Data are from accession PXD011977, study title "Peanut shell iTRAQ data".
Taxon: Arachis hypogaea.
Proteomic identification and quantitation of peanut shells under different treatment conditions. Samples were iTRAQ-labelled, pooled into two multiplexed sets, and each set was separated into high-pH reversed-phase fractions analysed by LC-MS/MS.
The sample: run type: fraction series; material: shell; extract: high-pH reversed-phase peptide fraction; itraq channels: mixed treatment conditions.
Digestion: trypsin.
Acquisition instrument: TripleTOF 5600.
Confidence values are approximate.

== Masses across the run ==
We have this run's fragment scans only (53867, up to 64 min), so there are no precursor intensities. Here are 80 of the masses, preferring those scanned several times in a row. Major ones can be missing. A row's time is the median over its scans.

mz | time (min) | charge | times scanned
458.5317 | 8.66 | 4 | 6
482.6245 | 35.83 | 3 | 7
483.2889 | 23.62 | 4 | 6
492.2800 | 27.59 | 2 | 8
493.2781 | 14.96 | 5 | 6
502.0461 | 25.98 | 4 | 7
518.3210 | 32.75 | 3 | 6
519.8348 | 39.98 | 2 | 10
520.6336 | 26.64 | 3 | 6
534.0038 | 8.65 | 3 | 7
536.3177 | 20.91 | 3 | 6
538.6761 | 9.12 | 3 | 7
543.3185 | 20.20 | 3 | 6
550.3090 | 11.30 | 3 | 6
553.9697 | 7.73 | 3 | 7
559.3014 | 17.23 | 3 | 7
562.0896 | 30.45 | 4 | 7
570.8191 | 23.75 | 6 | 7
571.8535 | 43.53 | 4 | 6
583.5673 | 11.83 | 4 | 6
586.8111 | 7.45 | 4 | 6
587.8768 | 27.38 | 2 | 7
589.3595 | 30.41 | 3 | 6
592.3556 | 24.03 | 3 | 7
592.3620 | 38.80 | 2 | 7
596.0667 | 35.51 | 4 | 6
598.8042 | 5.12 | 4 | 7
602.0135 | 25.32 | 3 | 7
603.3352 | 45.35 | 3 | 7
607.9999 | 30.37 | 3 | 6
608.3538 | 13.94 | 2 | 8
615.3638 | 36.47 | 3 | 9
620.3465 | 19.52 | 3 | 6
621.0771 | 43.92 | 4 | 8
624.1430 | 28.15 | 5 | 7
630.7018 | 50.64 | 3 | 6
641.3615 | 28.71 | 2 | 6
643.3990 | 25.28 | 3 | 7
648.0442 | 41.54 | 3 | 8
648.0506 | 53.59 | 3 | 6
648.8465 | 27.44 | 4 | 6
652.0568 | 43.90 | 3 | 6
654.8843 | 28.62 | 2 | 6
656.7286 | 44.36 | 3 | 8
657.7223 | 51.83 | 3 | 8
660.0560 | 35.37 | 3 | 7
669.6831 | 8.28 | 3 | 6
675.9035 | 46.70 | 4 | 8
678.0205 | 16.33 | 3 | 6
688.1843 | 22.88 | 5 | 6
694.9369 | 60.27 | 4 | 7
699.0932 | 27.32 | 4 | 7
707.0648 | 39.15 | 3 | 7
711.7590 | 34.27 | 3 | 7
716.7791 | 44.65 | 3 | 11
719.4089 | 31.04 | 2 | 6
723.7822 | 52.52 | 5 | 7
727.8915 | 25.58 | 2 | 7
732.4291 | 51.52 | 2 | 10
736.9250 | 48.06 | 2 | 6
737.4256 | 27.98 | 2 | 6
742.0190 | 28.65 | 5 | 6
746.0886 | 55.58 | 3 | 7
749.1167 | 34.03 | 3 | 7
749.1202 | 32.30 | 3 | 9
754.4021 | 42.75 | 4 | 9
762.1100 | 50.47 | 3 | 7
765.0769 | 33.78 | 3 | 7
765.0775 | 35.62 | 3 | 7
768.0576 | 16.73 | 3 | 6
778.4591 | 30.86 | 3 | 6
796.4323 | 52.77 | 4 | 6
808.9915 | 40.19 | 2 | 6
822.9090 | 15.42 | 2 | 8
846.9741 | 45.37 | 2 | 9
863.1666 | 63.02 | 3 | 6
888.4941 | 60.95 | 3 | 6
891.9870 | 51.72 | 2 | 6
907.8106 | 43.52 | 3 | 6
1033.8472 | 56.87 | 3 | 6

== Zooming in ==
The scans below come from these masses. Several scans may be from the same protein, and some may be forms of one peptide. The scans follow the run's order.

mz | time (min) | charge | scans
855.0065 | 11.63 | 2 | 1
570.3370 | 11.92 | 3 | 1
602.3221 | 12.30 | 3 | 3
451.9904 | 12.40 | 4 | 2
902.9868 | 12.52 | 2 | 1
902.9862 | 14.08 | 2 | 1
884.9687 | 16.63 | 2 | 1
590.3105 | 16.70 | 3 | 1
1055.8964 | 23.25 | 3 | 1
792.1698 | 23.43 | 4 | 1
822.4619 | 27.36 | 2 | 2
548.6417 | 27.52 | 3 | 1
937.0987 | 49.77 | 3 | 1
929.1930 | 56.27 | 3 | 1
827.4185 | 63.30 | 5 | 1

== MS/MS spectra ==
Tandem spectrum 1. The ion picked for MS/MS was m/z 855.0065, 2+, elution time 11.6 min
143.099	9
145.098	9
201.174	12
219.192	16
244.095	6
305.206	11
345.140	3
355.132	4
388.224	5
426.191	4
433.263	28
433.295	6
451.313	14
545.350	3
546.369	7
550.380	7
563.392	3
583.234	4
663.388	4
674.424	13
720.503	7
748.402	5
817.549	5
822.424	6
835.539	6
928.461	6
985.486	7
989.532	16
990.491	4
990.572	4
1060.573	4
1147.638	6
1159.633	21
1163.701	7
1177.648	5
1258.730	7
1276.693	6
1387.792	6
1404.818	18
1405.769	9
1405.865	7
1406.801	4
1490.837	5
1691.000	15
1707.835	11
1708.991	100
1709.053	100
Best hit: (itraq8)-QLQAEDAVVK(itraq8)
Confidence: 98%
Source protein: Small ribosomal subunit protein bS1c (Ahy_B02g060297, A0A445AI74)
Marked peaks:
433.263  b1
1159.633  b8
989.532  b6
451.313  y1
674.424  b3
720.503  y4
546.369  b2
550.380  y2
1258.730  y9-18
835.539  y5
1060.573  b7

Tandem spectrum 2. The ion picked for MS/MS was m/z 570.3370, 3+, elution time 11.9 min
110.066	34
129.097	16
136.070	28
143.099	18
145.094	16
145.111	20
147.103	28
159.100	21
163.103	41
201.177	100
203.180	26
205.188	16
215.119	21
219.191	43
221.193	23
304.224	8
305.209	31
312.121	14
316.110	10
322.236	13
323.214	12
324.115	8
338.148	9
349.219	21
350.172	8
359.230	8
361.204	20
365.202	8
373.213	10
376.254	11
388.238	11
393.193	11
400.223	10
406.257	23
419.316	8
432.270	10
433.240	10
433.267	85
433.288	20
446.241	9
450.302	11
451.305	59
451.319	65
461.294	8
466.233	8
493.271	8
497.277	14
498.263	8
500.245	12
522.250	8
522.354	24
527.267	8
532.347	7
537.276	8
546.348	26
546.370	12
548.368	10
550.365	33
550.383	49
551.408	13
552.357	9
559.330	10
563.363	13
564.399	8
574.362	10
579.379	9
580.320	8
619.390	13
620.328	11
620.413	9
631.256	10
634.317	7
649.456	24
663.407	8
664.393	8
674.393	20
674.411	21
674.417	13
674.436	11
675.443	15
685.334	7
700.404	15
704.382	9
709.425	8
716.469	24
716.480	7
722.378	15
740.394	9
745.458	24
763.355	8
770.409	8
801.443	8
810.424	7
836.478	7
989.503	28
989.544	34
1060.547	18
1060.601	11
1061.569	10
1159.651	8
The same neutral mass as scan 1, at another charge and at about the same time. Shared peaks include that scan's b1, b3, y1 and y2.
Best hit: (itraq8)-QLQAEDAVVK(itraq8)
Confidence: 99%
Source protein: Small ribosomal subunit protein bS1c (Ahy_B02g060297, A0A445AI74)
Marked peaks:
433.267  b1
451.319  y1
550.383  y2
305.209  whole tag
989.503  b6
546.348  b2
649.456  y3
745.458  b4
674.411  b3
1060.547  b7

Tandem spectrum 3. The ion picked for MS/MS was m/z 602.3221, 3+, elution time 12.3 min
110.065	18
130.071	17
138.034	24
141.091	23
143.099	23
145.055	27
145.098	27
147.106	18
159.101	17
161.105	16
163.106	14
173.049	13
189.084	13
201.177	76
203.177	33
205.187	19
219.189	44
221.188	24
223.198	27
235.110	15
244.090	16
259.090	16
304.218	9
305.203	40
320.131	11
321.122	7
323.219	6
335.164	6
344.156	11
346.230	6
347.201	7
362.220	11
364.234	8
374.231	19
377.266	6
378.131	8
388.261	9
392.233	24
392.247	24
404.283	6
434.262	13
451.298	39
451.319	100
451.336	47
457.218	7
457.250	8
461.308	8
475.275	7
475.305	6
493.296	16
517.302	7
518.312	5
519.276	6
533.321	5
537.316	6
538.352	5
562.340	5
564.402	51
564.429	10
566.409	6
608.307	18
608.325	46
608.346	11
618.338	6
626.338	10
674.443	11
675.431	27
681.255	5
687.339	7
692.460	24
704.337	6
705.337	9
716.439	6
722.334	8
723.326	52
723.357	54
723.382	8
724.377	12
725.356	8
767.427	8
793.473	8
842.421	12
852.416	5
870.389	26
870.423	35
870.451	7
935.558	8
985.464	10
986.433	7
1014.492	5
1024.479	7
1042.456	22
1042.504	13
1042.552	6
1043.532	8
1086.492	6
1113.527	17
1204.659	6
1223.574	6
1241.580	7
Best hit: (itraq8)-STDDFN(deam)GAQLK(itraq8)
Confidence: 98%
Source protein: AAA+ ATPase domain-containing protein (Ahy_B06g081011, A0A444YJW3)
Marked peaks:
451.319  y1
723.357  b4
564.402  y2
608.325  b3
870.423  b5
675.431  y3-17
692.460  y3
392.247  b1
1042.456  b7
1113.527  b8
493.296  b2
842.421  a5
985.464  b6
705.337  b4-18
378.131  int(DDF)
935.558  y6
1241.580  b9
475.275  b2-18
1024.479  b7-18
1223.574  b9-18
852.416  b5-18

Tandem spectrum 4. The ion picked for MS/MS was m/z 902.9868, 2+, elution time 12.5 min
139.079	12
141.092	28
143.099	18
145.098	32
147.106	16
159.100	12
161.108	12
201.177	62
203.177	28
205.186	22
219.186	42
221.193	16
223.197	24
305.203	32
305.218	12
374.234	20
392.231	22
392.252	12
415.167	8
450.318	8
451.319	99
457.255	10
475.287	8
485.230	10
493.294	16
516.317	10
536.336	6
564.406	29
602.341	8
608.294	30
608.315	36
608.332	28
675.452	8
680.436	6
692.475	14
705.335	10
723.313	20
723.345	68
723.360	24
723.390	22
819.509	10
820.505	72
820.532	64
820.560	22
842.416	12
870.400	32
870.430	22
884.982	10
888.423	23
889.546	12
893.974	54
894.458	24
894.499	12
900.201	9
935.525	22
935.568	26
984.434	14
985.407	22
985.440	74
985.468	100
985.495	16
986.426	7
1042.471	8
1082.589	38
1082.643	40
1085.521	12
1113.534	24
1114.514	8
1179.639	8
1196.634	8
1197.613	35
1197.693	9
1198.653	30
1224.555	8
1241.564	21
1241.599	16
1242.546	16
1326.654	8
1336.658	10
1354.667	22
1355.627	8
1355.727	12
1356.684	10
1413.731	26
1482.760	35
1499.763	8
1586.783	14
The same neutral mass as scan 3, in a different charge state and at about the same time. Shared peaks include that scan's b1, b2, b3, b4, b7, b9, y1 and y2.
Best hit: (itraq8)-STDDFN(deam)GAQLK(itraq8)
Confidence: 99%
Source protein: AAA+ ATPase domain-containing protein (Ahy_B06g081011, A0A444YJW3)
Marked peaks:
451.319  y1
985.440  b6
723.345  b4
820.532  y5
893.974  p-18(2+)
608.315  b3
870.400  b5
564.406  y2
1413.731  y10
894.458  p-17(2+)
1354.667  b10
1241.564  b9
493.294  b2
392.252  b1
705.335  b4-18
1336.658  b10-18
475.287  b2-18
1179.639  y8-18
1042.471  b7
1224.555  b9-17
1326.654  a10

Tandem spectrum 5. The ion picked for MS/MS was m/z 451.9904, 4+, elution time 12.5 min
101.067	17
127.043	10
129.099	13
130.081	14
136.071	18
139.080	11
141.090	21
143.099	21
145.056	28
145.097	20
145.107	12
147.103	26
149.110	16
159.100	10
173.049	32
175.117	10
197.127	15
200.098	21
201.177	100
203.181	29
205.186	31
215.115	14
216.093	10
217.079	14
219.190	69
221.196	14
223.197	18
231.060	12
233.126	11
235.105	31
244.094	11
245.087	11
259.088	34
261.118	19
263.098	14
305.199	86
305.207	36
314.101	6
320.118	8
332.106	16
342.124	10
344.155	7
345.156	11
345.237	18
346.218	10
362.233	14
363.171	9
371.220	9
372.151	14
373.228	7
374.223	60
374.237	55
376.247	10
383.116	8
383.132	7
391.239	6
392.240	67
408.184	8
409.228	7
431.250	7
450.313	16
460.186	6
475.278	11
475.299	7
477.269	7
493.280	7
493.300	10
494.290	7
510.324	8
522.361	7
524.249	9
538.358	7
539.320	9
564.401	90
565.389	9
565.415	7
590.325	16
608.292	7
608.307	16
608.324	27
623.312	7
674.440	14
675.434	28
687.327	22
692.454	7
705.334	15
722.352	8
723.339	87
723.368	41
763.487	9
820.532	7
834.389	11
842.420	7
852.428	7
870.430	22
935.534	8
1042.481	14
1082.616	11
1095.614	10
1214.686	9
The same neutral mass as scan 3, in a different charge state and at about the same time. Recurring here: scan 3's b1, b2, b3, b5, y2 and y3.
Best hit: (itraq8)-STDDFN(deam)GAQLK(itraq8)
Confidence: 90%
Source protein: AAA+ ATPase domain-containing protein (Ahy_B06g081011, A0A444YJW3)
Marked peaks:
564.401  y2
723.339  b4
392.240  b1
675.434  y3-17
608.324  b3
870.430  b5
332.106  int(TDD)
590.325  y8-18(2+)
705.334  b4-18
372.151  int(N(deam)GAQ)
1042.481  b7
1082.616  y7
475.278  b2-18
244.094  int(N(deam)GA)
493.300  b2
763.487  y4
935.534  y6
692.454  y3
842.420  a5
820.532  y5
314.101  int(TDD-18)

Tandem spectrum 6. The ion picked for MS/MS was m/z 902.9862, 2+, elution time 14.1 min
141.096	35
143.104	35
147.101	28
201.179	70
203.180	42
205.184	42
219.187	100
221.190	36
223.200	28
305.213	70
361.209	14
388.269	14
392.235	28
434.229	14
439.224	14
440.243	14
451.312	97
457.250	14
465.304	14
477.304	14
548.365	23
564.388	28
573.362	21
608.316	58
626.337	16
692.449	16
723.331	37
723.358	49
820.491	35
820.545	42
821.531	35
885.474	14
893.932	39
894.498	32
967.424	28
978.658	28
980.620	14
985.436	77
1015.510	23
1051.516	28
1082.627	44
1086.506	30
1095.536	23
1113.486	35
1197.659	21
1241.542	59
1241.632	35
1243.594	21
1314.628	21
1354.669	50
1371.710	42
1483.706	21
Same precursor as scan 4, but 2 min later. Shared peaks include that scan's b3, b4, b6, b9, b10 and y1.
Best hit: (itraq8)-STDDFN(deam)GAQLK(itraq8)
Confidence: 98%
Source protein: AAA+ ATPase domain-containing protein (Ahy_B06g081011, A0A444YJW3)
Marked peaks:
451.312  y1
985.436  b6
305.213  whole tag
1241.542  b9
608.316  b3
1354.669  b10
723.358  b4
1082.627  y7
1113.486  b8
392.235  b1
564.388  y2
967.424  b6-18
1197.659  y8
692.449  y3
465.304  a2

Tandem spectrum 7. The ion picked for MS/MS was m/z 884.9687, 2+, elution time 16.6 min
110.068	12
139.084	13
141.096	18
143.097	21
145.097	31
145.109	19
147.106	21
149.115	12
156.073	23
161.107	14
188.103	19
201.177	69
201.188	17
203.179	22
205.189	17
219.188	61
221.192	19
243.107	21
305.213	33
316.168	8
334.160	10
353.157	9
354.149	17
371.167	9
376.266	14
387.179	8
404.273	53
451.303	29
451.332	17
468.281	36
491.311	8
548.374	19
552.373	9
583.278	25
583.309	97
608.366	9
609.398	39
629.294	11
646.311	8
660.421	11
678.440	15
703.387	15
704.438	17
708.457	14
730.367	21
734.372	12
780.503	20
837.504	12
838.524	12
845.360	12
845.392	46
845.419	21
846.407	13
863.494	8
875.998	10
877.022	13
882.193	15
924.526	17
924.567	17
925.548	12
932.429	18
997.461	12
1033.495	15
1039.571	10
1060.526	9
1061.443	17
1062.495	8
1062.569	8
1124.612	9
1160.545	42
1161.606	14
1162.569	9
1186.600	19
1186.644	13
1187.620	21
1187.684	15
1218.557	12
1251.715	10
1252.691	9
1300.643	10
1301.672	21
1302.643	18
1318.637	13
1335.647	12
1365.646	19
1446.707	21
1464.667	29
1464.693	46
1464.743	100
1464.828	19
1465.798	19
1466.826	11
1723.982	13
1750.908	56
Best hit: (itraq8)-YDFDSEVGTK(itraq8)
Confidence: 99%
Source protein: Small ribosomal subunit protein bS1c (Ahy_B02g060297, A0A445AI74)
Marked peaks:
583.309  b2
845.392  b4
1160.545  b7
609.398  y3
468.281  b1
305.213  whole tag
1301.672  y9
730.367  b3
932.429  b5
451.332  y1
924.526  y6
708.457  y4
1318.637  b9
1186.644  y8
837.504  y5
1039.571  y7
552.373  y2

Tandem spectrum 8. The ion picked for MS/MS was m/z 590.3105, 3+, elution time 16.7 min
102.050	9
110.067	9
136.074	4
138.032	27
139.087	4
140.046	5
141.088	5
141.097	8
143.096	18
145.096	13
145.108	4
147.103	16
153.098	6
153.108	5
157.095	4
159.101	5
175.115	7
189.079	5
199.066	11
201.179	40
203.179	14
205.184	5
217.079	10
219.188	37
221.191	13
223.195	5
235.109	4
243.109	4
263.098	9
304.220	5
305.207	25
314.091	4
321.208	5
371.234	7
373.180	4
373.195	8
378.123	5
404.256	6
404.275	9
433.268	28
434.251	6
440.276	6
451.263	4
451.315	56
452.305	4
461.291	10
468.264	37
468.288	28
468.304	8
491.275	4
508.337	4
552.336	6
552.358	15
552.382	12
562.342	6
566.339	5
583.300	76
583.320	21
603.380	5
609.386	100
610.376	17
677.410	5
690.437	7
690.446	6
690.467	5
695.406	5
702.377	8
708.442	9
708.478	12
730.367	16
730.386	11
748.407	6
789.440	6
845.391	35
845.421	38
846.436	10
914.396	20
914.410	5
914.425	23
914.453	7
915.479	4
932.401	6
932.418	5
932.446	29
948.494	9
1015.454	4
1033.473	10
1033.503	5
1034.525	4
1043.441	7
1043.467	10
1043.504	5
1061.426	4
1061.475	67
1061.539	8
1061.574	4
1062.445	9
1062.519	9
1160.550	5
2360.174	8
The same neutral mass as scan 7, in a different charge state and at about the same time. Shared peaks include scan 7's b2, b3, b4, b5, b7, y3 and y4.
Best hit: (itraq8)-YDFDSEVGTK(itraq8)
Confidence: 99%
Source protein: Small ribosomal subunit protein bS1c (Ahy_B02g060297, A0A445AI74)
Marked peaks:
609.386  y3
583.300  b2
1061.475  b6
451.315  y1
468.264  b1
845.391  b4
914.425  b5-18
730.367  b3
552.358  y2
1043.467  b6-18
1033.473  a6
708.442  y4
702.377  a3
690.446  y4-18
440.276  a1
1160.550  b7
932.418  b5
136.074  Imm-Y

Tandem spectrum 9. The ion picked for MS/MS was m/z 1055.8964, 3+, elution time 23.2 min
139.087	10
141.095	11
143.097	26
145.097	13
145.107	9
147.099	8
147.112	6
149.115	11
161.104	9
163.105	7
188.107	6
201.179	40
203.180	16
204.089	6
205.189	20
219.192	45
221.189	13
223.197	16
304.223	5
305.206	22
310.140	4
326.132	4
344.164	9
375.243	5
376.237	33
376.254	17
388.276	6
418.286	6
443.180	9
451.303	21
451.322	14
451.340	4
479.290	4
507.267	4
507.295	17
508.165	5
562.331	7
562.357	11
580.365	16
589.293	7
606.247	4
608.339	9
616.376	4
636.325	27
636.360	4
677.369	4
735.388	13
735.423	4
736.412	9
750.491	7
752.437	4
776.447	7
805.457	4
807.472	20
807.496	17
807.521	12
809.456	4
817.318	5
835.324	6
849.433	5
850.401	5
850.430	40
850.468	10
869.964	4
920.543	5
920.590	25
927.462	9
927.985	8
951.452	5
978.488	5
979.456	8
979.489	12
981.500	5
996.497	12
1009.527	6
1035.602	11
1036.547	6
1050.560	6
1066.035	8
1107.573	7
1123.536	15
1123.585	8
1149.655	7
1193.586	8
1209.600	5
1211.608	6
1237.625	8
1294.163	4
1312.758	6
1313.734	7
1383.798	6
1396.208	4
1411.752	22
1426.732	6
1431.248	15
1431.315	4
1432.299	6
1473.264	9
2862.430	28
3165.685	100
Best hit: (itraq8)-AMEVDEK(itraq8)PTEDYNDIGGLEK(itraq8)
Confidence: 99%
Source protein: AAA+ ATPase domain-containing protein (Ahy_B06g081011, A0A444YJW3)
Marked peaks:
850.430  b5
636.325  b3
920.590  y6
1411.752  b7
507.295  b2
376.254  b1
807.496  y5
580.365  y2
1123.536  b14(2+)
451.322  y1
735.388  b4
562.357  y2-18
1035.602  y7
927.462  b11(2+)
608.339  a3
443.180  int(PTED)
979.456  b6
1066.035  b13(2+)
776.447  int(VDEK(itraq8))
1149.655  y8
479.290  a2
869.964  b10(2+)
606.247  int(PTEDY)

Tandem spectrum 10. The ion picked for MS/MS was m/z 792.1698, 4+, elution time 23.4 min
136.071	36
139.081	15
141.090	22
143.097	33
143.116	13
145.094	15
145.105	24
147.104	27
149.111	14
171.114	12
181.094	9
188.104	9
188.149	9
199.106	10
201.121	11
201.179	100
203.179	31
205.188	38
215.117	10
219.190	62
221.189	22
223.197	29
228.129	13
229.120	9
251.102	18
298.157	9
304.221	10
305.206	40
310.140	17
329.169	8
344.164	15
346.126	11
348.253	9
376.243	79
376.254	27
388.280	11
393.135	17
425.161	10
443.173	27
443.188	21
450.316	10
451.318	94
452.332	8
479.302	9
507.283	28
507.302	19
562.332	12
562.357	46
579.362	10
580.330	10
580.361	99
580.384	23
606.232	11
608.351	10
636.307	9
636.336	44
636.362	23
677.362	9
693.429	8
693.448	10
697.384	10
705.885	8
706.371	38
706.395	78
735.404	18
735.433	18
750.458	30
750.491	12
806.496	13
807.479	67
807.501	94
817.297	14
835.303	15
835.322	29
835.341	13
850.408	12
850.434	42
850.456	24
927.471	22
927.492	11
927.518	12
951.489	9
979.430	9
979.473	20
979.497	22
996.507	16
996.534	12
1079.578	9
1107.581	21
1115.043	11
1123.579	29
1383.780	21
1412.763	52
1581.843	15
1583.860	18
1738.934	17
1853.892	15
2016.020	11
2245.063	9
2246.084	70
The same neutral mass as scan 9, in a different charge state and at about the same time. Shared peaks include that scan's b3, b4, b5, b6, b11(2+), y1, y2 and y5.
Best hit: (itraq8)-AMEVDEK(itraq8)PTEDYNDIGGLEK(itraq8)
Confidence: 99%
Source protein: AAA+ ATPase domain-containing protein (Ahy_B06g081011, A0A444YJW3)
Marked peaks:
580.361  y2
451.318  y1
706.395  b7(2+)
2246.084  b14
807.479  y5
562.357  y2-18
636.336  b3
850.434  b5
750.458  y4
507.283  b2
376.254  b1
927.471  b11(2+)
979.473  b6
735.404  b4
1738.934  b10
346.126  int(TED)
1115.043  b14-17(2+)
693.448  y3
697.384  b7-18(2+)
348.253  a1
479.302  a2

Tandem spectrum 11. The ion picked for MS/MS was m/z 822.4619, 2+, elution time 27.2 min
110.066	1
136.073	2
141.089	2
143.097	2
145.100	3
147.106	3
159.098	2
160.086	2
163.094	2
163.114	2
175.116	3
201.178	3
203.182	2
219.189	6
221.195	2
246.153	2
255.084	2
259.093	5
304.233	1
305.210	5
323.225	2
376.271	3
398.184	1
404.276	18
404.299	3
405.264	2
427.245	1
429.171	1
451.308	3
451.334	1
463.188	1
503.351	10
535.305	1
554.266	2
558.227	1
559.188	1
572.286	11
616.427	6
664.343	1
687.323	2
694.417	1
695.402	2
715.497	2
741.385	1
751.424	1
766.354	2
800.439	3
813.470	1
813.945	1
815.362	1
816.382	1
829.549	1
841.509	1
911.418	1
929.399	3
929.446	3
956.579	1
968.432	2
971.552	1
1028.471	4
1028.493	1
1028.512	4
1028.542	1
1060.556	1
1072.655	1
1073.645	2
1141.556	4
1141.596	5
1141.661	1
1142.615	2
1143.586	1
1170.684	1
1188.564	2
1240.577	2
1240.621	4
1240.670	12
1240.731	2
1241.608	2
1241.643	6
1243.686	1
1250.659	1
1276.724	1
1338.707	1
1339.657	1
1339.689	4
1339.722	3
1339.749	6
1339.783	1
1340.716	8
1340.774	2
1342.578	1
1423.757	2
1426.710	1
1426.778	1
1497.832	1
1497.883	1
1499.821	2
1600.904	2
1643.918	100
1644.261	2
Best hit: (itraq8)-VVLVNQDSFYR
Confidence: 99%
Source protein: Uridine kinase (Ahy_B06g084787, A0A444YSR8)
Marked peaks:
404.276  b1
572.286  y4
503.351  b2
616.427  b3
305.210  whole tag
1240.621  y10
1141.556  y9
1028.471  y8
175.116  y1
929.399  y7
136.073  Imm-Y
1142.615  b8-17
554.266  y4-18
715.497  b4
815.362  y6
813.945  p-17(2+)
829.549  b5
1141.661  b8-18

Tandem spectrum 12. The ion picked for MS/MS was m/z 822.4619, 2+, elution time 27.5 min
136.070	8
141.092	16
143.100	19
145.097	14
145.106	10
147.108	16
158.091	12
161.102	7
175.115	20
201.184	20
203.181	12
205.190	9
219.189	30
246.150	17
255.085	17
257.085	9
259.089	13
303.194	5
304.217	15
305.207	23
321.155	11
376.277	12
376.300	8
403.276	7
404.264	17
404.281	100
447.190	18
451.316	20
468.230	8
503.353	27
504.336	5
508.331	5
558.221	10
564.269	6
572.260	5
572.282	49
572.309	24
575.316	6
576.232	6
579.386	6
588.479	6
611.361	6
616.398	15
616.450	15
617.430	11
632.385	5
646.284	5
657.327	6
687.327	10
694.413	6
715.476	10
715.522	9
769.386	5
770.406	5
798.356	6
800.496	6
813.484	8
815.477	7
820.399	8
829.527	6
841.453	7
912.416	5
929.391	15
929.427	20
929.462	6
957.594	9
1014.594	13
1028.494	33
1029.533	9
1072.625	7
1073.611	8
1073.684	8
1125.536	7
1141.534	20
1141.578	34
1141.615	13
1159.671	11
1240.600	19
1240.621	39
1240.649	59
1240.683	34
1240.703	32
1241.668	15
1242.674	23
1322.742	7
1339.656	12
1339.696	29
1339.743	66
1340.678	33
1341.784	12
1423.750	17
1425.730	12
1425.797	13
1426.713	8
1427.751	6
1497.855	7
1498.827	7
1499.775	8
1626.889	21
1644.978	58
Same precursor as scan 11 and at about the same time. Shared peaks include that scan's b1, b2, y4, y8, y9 and y10.
Best hit: (itraq8)-VVLVNQDSFYR
Confidence: 99%
Source protein: Uridine kinase (Ahy_B06g084787, A0A444YSR8)
Marked peaks:
404.281  b1
572.282  y4
1240.621  y10
1141.578  y9
1028.494  y8
503.353  b2
929.427  y7
158.091  y1-17
1159.671  b8
321.155  y2-17
957.594  b6
468.230  y3-17
1072.625  b7
798.356  y6-17

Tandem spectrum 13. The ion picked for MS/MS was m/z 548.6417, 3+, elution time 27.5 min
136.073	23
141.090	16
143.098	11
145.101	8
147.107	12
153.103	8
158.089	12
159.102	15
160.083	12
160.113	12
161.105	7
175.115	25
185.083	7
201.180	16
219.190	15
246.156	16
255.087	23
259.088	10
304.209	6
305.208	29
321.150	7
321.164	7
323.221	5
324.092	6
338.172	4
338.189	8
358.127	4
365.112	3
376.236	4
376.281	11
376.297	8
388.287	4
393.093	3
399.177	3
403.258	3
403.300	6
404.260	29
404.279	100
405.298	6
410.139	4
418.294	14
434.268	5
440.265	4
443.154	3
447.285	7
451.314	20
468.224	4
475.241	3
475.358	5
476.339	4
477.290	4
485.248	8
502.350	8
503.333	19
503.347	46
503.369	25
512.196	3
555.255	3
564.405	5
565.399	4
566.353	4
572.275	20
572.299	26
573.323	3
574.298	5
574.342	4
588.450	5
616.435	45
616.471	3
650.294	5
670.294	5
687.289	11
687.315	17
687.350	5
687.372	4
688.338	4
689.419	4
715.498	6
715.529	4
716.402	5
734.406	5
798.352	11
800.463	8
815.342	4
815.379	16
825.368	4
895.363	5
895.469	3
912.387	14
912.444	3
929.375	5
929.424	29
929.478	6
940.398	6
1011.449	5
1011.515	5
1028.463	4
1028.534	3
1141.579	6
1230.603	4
Same neutral mass as scan 11, in a different charge state and at about the same time. Shared peaks include that scan's b1, b2, b3, b4, y4, y6, y8 and y9.
Best hit: (itraq8)-VVLVNQDSFYR
Confidence: 99%
Source protein: Uridine kinase (Ahy_B06g084787, A0A444YSR8)
Marked peaks:
404.279  b1
503.347  b2
616.435  b3
929.424  y7
572.275  y4
687.315  y5
815.379  y6
912.387  y7-17
376.281  a1
798.352  y6-17
338.189  y2
485.248  y3
321.150  y2-17
1141.579  y9
715.498  b4
588.450  a3
1011.449  y8-17
670.294  y5-17
475.358  a2
468.224  y3-17
1028.463  y8
555.255  y4-17
399.177  y6-18(2+)

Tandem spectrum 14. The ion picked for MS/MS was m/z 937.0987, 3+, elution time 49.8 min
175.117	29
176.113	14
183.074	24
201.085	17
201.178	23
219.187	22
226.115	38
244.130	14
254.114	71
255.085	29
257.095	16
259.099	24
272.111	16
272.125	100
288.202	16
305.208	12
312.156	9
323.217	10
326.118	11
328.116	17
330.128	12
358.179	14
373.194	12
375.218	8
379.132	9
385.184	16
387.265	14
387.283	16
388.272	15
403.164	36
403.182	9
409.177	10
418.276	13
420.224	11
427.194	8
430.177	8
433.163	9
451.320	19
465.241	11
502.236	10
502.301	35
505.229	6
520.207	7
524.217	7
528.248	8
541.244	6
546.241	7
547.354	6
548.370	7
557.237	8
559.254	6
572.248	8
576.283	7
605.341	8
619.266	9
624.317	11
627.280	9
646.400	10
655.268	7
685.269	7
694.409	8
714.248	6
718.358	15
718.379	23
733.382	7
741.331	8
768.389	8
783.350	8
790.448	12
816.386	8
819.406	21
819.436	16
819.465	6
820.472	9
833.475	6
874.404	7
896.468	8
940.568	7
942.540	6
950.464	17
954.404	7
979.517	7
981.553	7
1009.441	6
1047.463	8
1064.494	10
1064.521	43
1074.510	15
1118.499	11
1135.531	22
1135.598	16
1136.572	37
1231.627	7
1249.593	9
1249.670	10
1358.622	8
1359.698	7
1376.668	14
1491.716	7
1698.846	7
Best hit: (ac)-ASAMVEDTNLEDDQLANMTTDDIVR
Confidence: 99%
Source protein: AAA+ ATPase domain-containing protein (Ahy_B06g081011, A0A444YJW3)
Marked peaks:
272.125  b3
254.114  b3-18
403.164  b4
502.301  y4
175.117  y1
183.074  b2-18
718.379  y6
1135.531  y10
819.406  y7
950.464  y8
201.085  b2
387.265  y3
244.130  a3
1376.668  y12
1118.499  y10-17
502.236  b5
1064.494  y9
1047.463  y9-17
1491.716  y13

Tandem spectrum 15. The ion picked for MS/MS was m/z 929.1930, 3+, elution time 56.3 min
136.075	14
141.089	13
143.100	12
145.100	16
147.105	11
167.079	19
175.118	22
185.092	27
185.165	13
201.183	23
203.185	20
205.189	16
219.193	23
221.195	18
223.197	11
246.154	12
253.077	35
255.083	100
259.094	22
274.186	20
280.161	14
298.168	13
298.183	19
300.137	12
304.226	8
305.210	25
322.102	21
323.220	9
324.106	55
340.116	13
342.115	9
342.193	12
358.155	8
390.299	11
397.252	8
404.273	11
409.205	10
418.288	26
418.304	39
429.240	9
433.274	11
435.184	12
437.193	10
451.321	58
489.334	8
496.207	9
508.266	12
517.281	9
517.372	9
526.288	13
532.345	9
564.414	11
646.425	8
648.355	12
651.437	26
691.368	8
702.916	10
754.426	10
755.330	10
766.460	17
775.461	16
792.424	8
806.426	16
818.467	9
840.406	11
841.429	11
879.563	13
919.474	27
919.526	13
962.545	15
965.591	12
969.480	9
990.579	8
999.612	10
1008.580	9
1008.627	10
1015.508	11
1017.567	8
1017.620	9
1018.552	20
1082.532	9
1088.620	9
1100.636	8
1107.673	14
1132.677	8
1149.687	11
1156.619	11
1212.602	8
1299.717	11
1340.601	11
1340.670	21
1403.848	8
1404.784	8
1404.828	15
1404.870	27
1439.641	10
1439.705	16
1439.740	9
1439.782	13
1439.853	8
Best hit: (itraq8)-QVNASDVIILEGILVFHDQDVR at M+1
Confidence: 30%
Source protein: Uridine kinase (Ahy_B06g084787, A0A444YSR8), if the peptide is right
Marked peaks:
919.474  b6
175.118  y1
274.186  y2
1018.552  b7
433.274  b1
1015.508  y8
517.281  y4
532.345  b2

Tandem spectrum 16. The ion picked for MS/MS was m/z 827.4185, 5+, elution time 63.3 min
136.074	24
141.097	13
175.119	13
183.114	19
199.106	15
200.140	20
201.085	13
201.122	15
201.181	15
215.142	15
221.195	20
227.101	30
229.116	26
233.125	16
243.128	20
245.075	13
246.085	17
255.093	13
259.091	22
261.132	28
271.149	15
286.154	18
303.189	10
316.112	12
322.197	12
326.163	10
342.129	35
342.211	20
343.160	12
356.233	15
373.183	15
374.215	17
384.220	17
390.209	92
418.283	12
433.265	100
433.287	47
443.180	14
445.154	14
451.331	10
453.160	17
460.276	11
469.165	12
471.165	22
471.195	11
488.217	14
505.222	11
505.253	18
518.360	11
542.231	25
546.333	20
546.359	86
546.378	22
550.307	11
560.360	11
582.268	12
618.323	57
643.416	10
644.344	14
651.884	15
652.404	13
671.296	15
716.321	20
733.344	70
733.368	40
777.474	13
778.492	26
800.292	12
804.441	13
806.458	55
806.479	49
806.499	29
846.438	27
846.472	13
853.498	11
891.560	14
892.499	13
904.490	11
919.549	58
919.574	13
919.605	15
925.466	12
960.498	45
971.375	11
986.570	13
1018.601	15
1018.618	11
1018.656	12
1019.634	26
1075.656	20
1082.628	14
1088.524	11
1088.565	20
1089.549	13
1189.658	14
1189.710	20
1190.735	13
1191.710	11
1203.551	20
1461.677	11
Best hit: (itraq8)-QLPYLVGNIVEILEMNPEDEAEEDGANIDLDSQR
Confidence: 90%
Source protein: AAA+ ATPase domain-containing protein (Ahy_B06g081011, A0A444YJW3)
Marked peaks:
433.265  b1
390.209  y3
546.359  b2
733.344  y6
919.549  b5
618.323  y5
806.479  b4
342.129  int(PED)
846.438  y7
136.074  Imm-Y
1203.551  y11
716.321  y6-17
1189.710  b8
1075.656  b7
286.154  y2-17
373.183  y3-17
488.217  y4-17
445.154  int(EDEA)
891.560  a5
644.344  int(PYLVGN)
175.119  y1
316.112  int(DEA)
343.160  int(NID)
518.360  a2
1018.618  b6
1088.524  y10
643.416  b3

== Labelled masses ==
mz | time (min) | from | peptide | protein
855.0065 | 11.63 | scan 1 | (itraq8)-QLQAEDAVVK(itraq8) | Small ribosomal subunit protein bS1c (A0A445AI74)
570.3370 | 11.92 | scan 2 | (itraq8)-QLQAEDAVVK(itraq8) | Small ribosomal subunit protein bS1c (A0A445AI74)
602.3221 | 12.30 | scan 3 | (itraq8)-STDDFN(deam)GAQLK(itraq8) | AAA+ ATPase domain-containing protein (A0A444YJW3)
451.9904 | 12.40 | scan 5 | (itraq8)-STDDFN(deam)GAQLK(itraq8) | AAA+ ATPase domain-containing protein (A0A444YJW3)
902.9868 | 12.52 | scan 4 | (itraq8)-STDDFN(deam)GAQLK(itraq8) | AAA+ ATPase domain-containing protein (A0A444YJW3)
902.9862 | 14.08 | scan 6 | (itraq8)-STDDFN(deam)GAQLK(itraq8) | AAA+ ATPase domain-containing protein (A0A444YJW3)
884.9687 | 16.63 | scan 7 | (itraq8)-YDFDSEVGTK(itraq8) | Small ribosomal subunit protein bS1c (A0A445AI74)
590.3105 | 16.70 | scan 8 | (itraq8)-YDFDSEVGTK(itraq8) | Small ribosomal subunit protein bS1c (A0A445AI74)
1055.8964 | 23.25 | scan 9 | (itraq8)-AMEVDEK(itraq8)PTEDYNDIGGLEK(itraq8) | AAA+ ATPase domain-containing protein (A0A444YJW3)
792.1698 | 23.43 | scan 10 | (itraq8)-AMEVDEK(itraq8)PTEDYNDIGGLEK(itraq8) | AAA+ ATPase domain-containing protein (A0A444YJW3)
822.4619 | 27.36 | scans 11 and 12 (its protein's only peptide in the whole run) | (itraq8)-VVLVNQDSFYR | Uridine kinase (A0A444YSR8) (rests on one peptide)
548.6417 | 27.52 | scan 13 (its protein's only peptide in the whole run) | (itraq8)-VVLVNQDSFYR | Uridine kinase (A0A444YSR8) (rests on one peptide)
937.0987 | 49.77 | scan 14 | (ac)-ASAMVEDTNLEDDQLANMTTDDIVR | AAA+ ATPase domain-containing protein (A0A444YJW3)
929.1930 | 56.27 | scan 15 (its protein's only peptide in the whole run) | (itraq8)-QVNASDVIILEGILVFHDQDVR at M+1 (only a guess) | Uridine kinase (A0A444YSR8), if the peptide is right (rests on one peptide)
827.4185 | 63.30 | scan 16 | (itraq8)-QLPYLVGNIVEILEMNPEDEAEEDGANIDLDSQR | AAA+ ATPase domain-containing protein (A0A444YJW3)

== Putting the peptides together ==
- Scans 1, 2, 7 and 8: 2 peptides of Small ribosomal subunit protein bS1c (Ahy_B02g060297, A0A445AI74). These scans cover residues 88-97 and 178-187 of its 411 residues.
- Scans 3, 4, 5, 6, 9, 10, 14 and 16: 4 peptides of AAA+ ATPase domain-containing protein (Ahy_B06g081011, A0A444YJW3). These scans cover residues 18-42, 84-117, 174-193 and 387-397 of its 439 residues.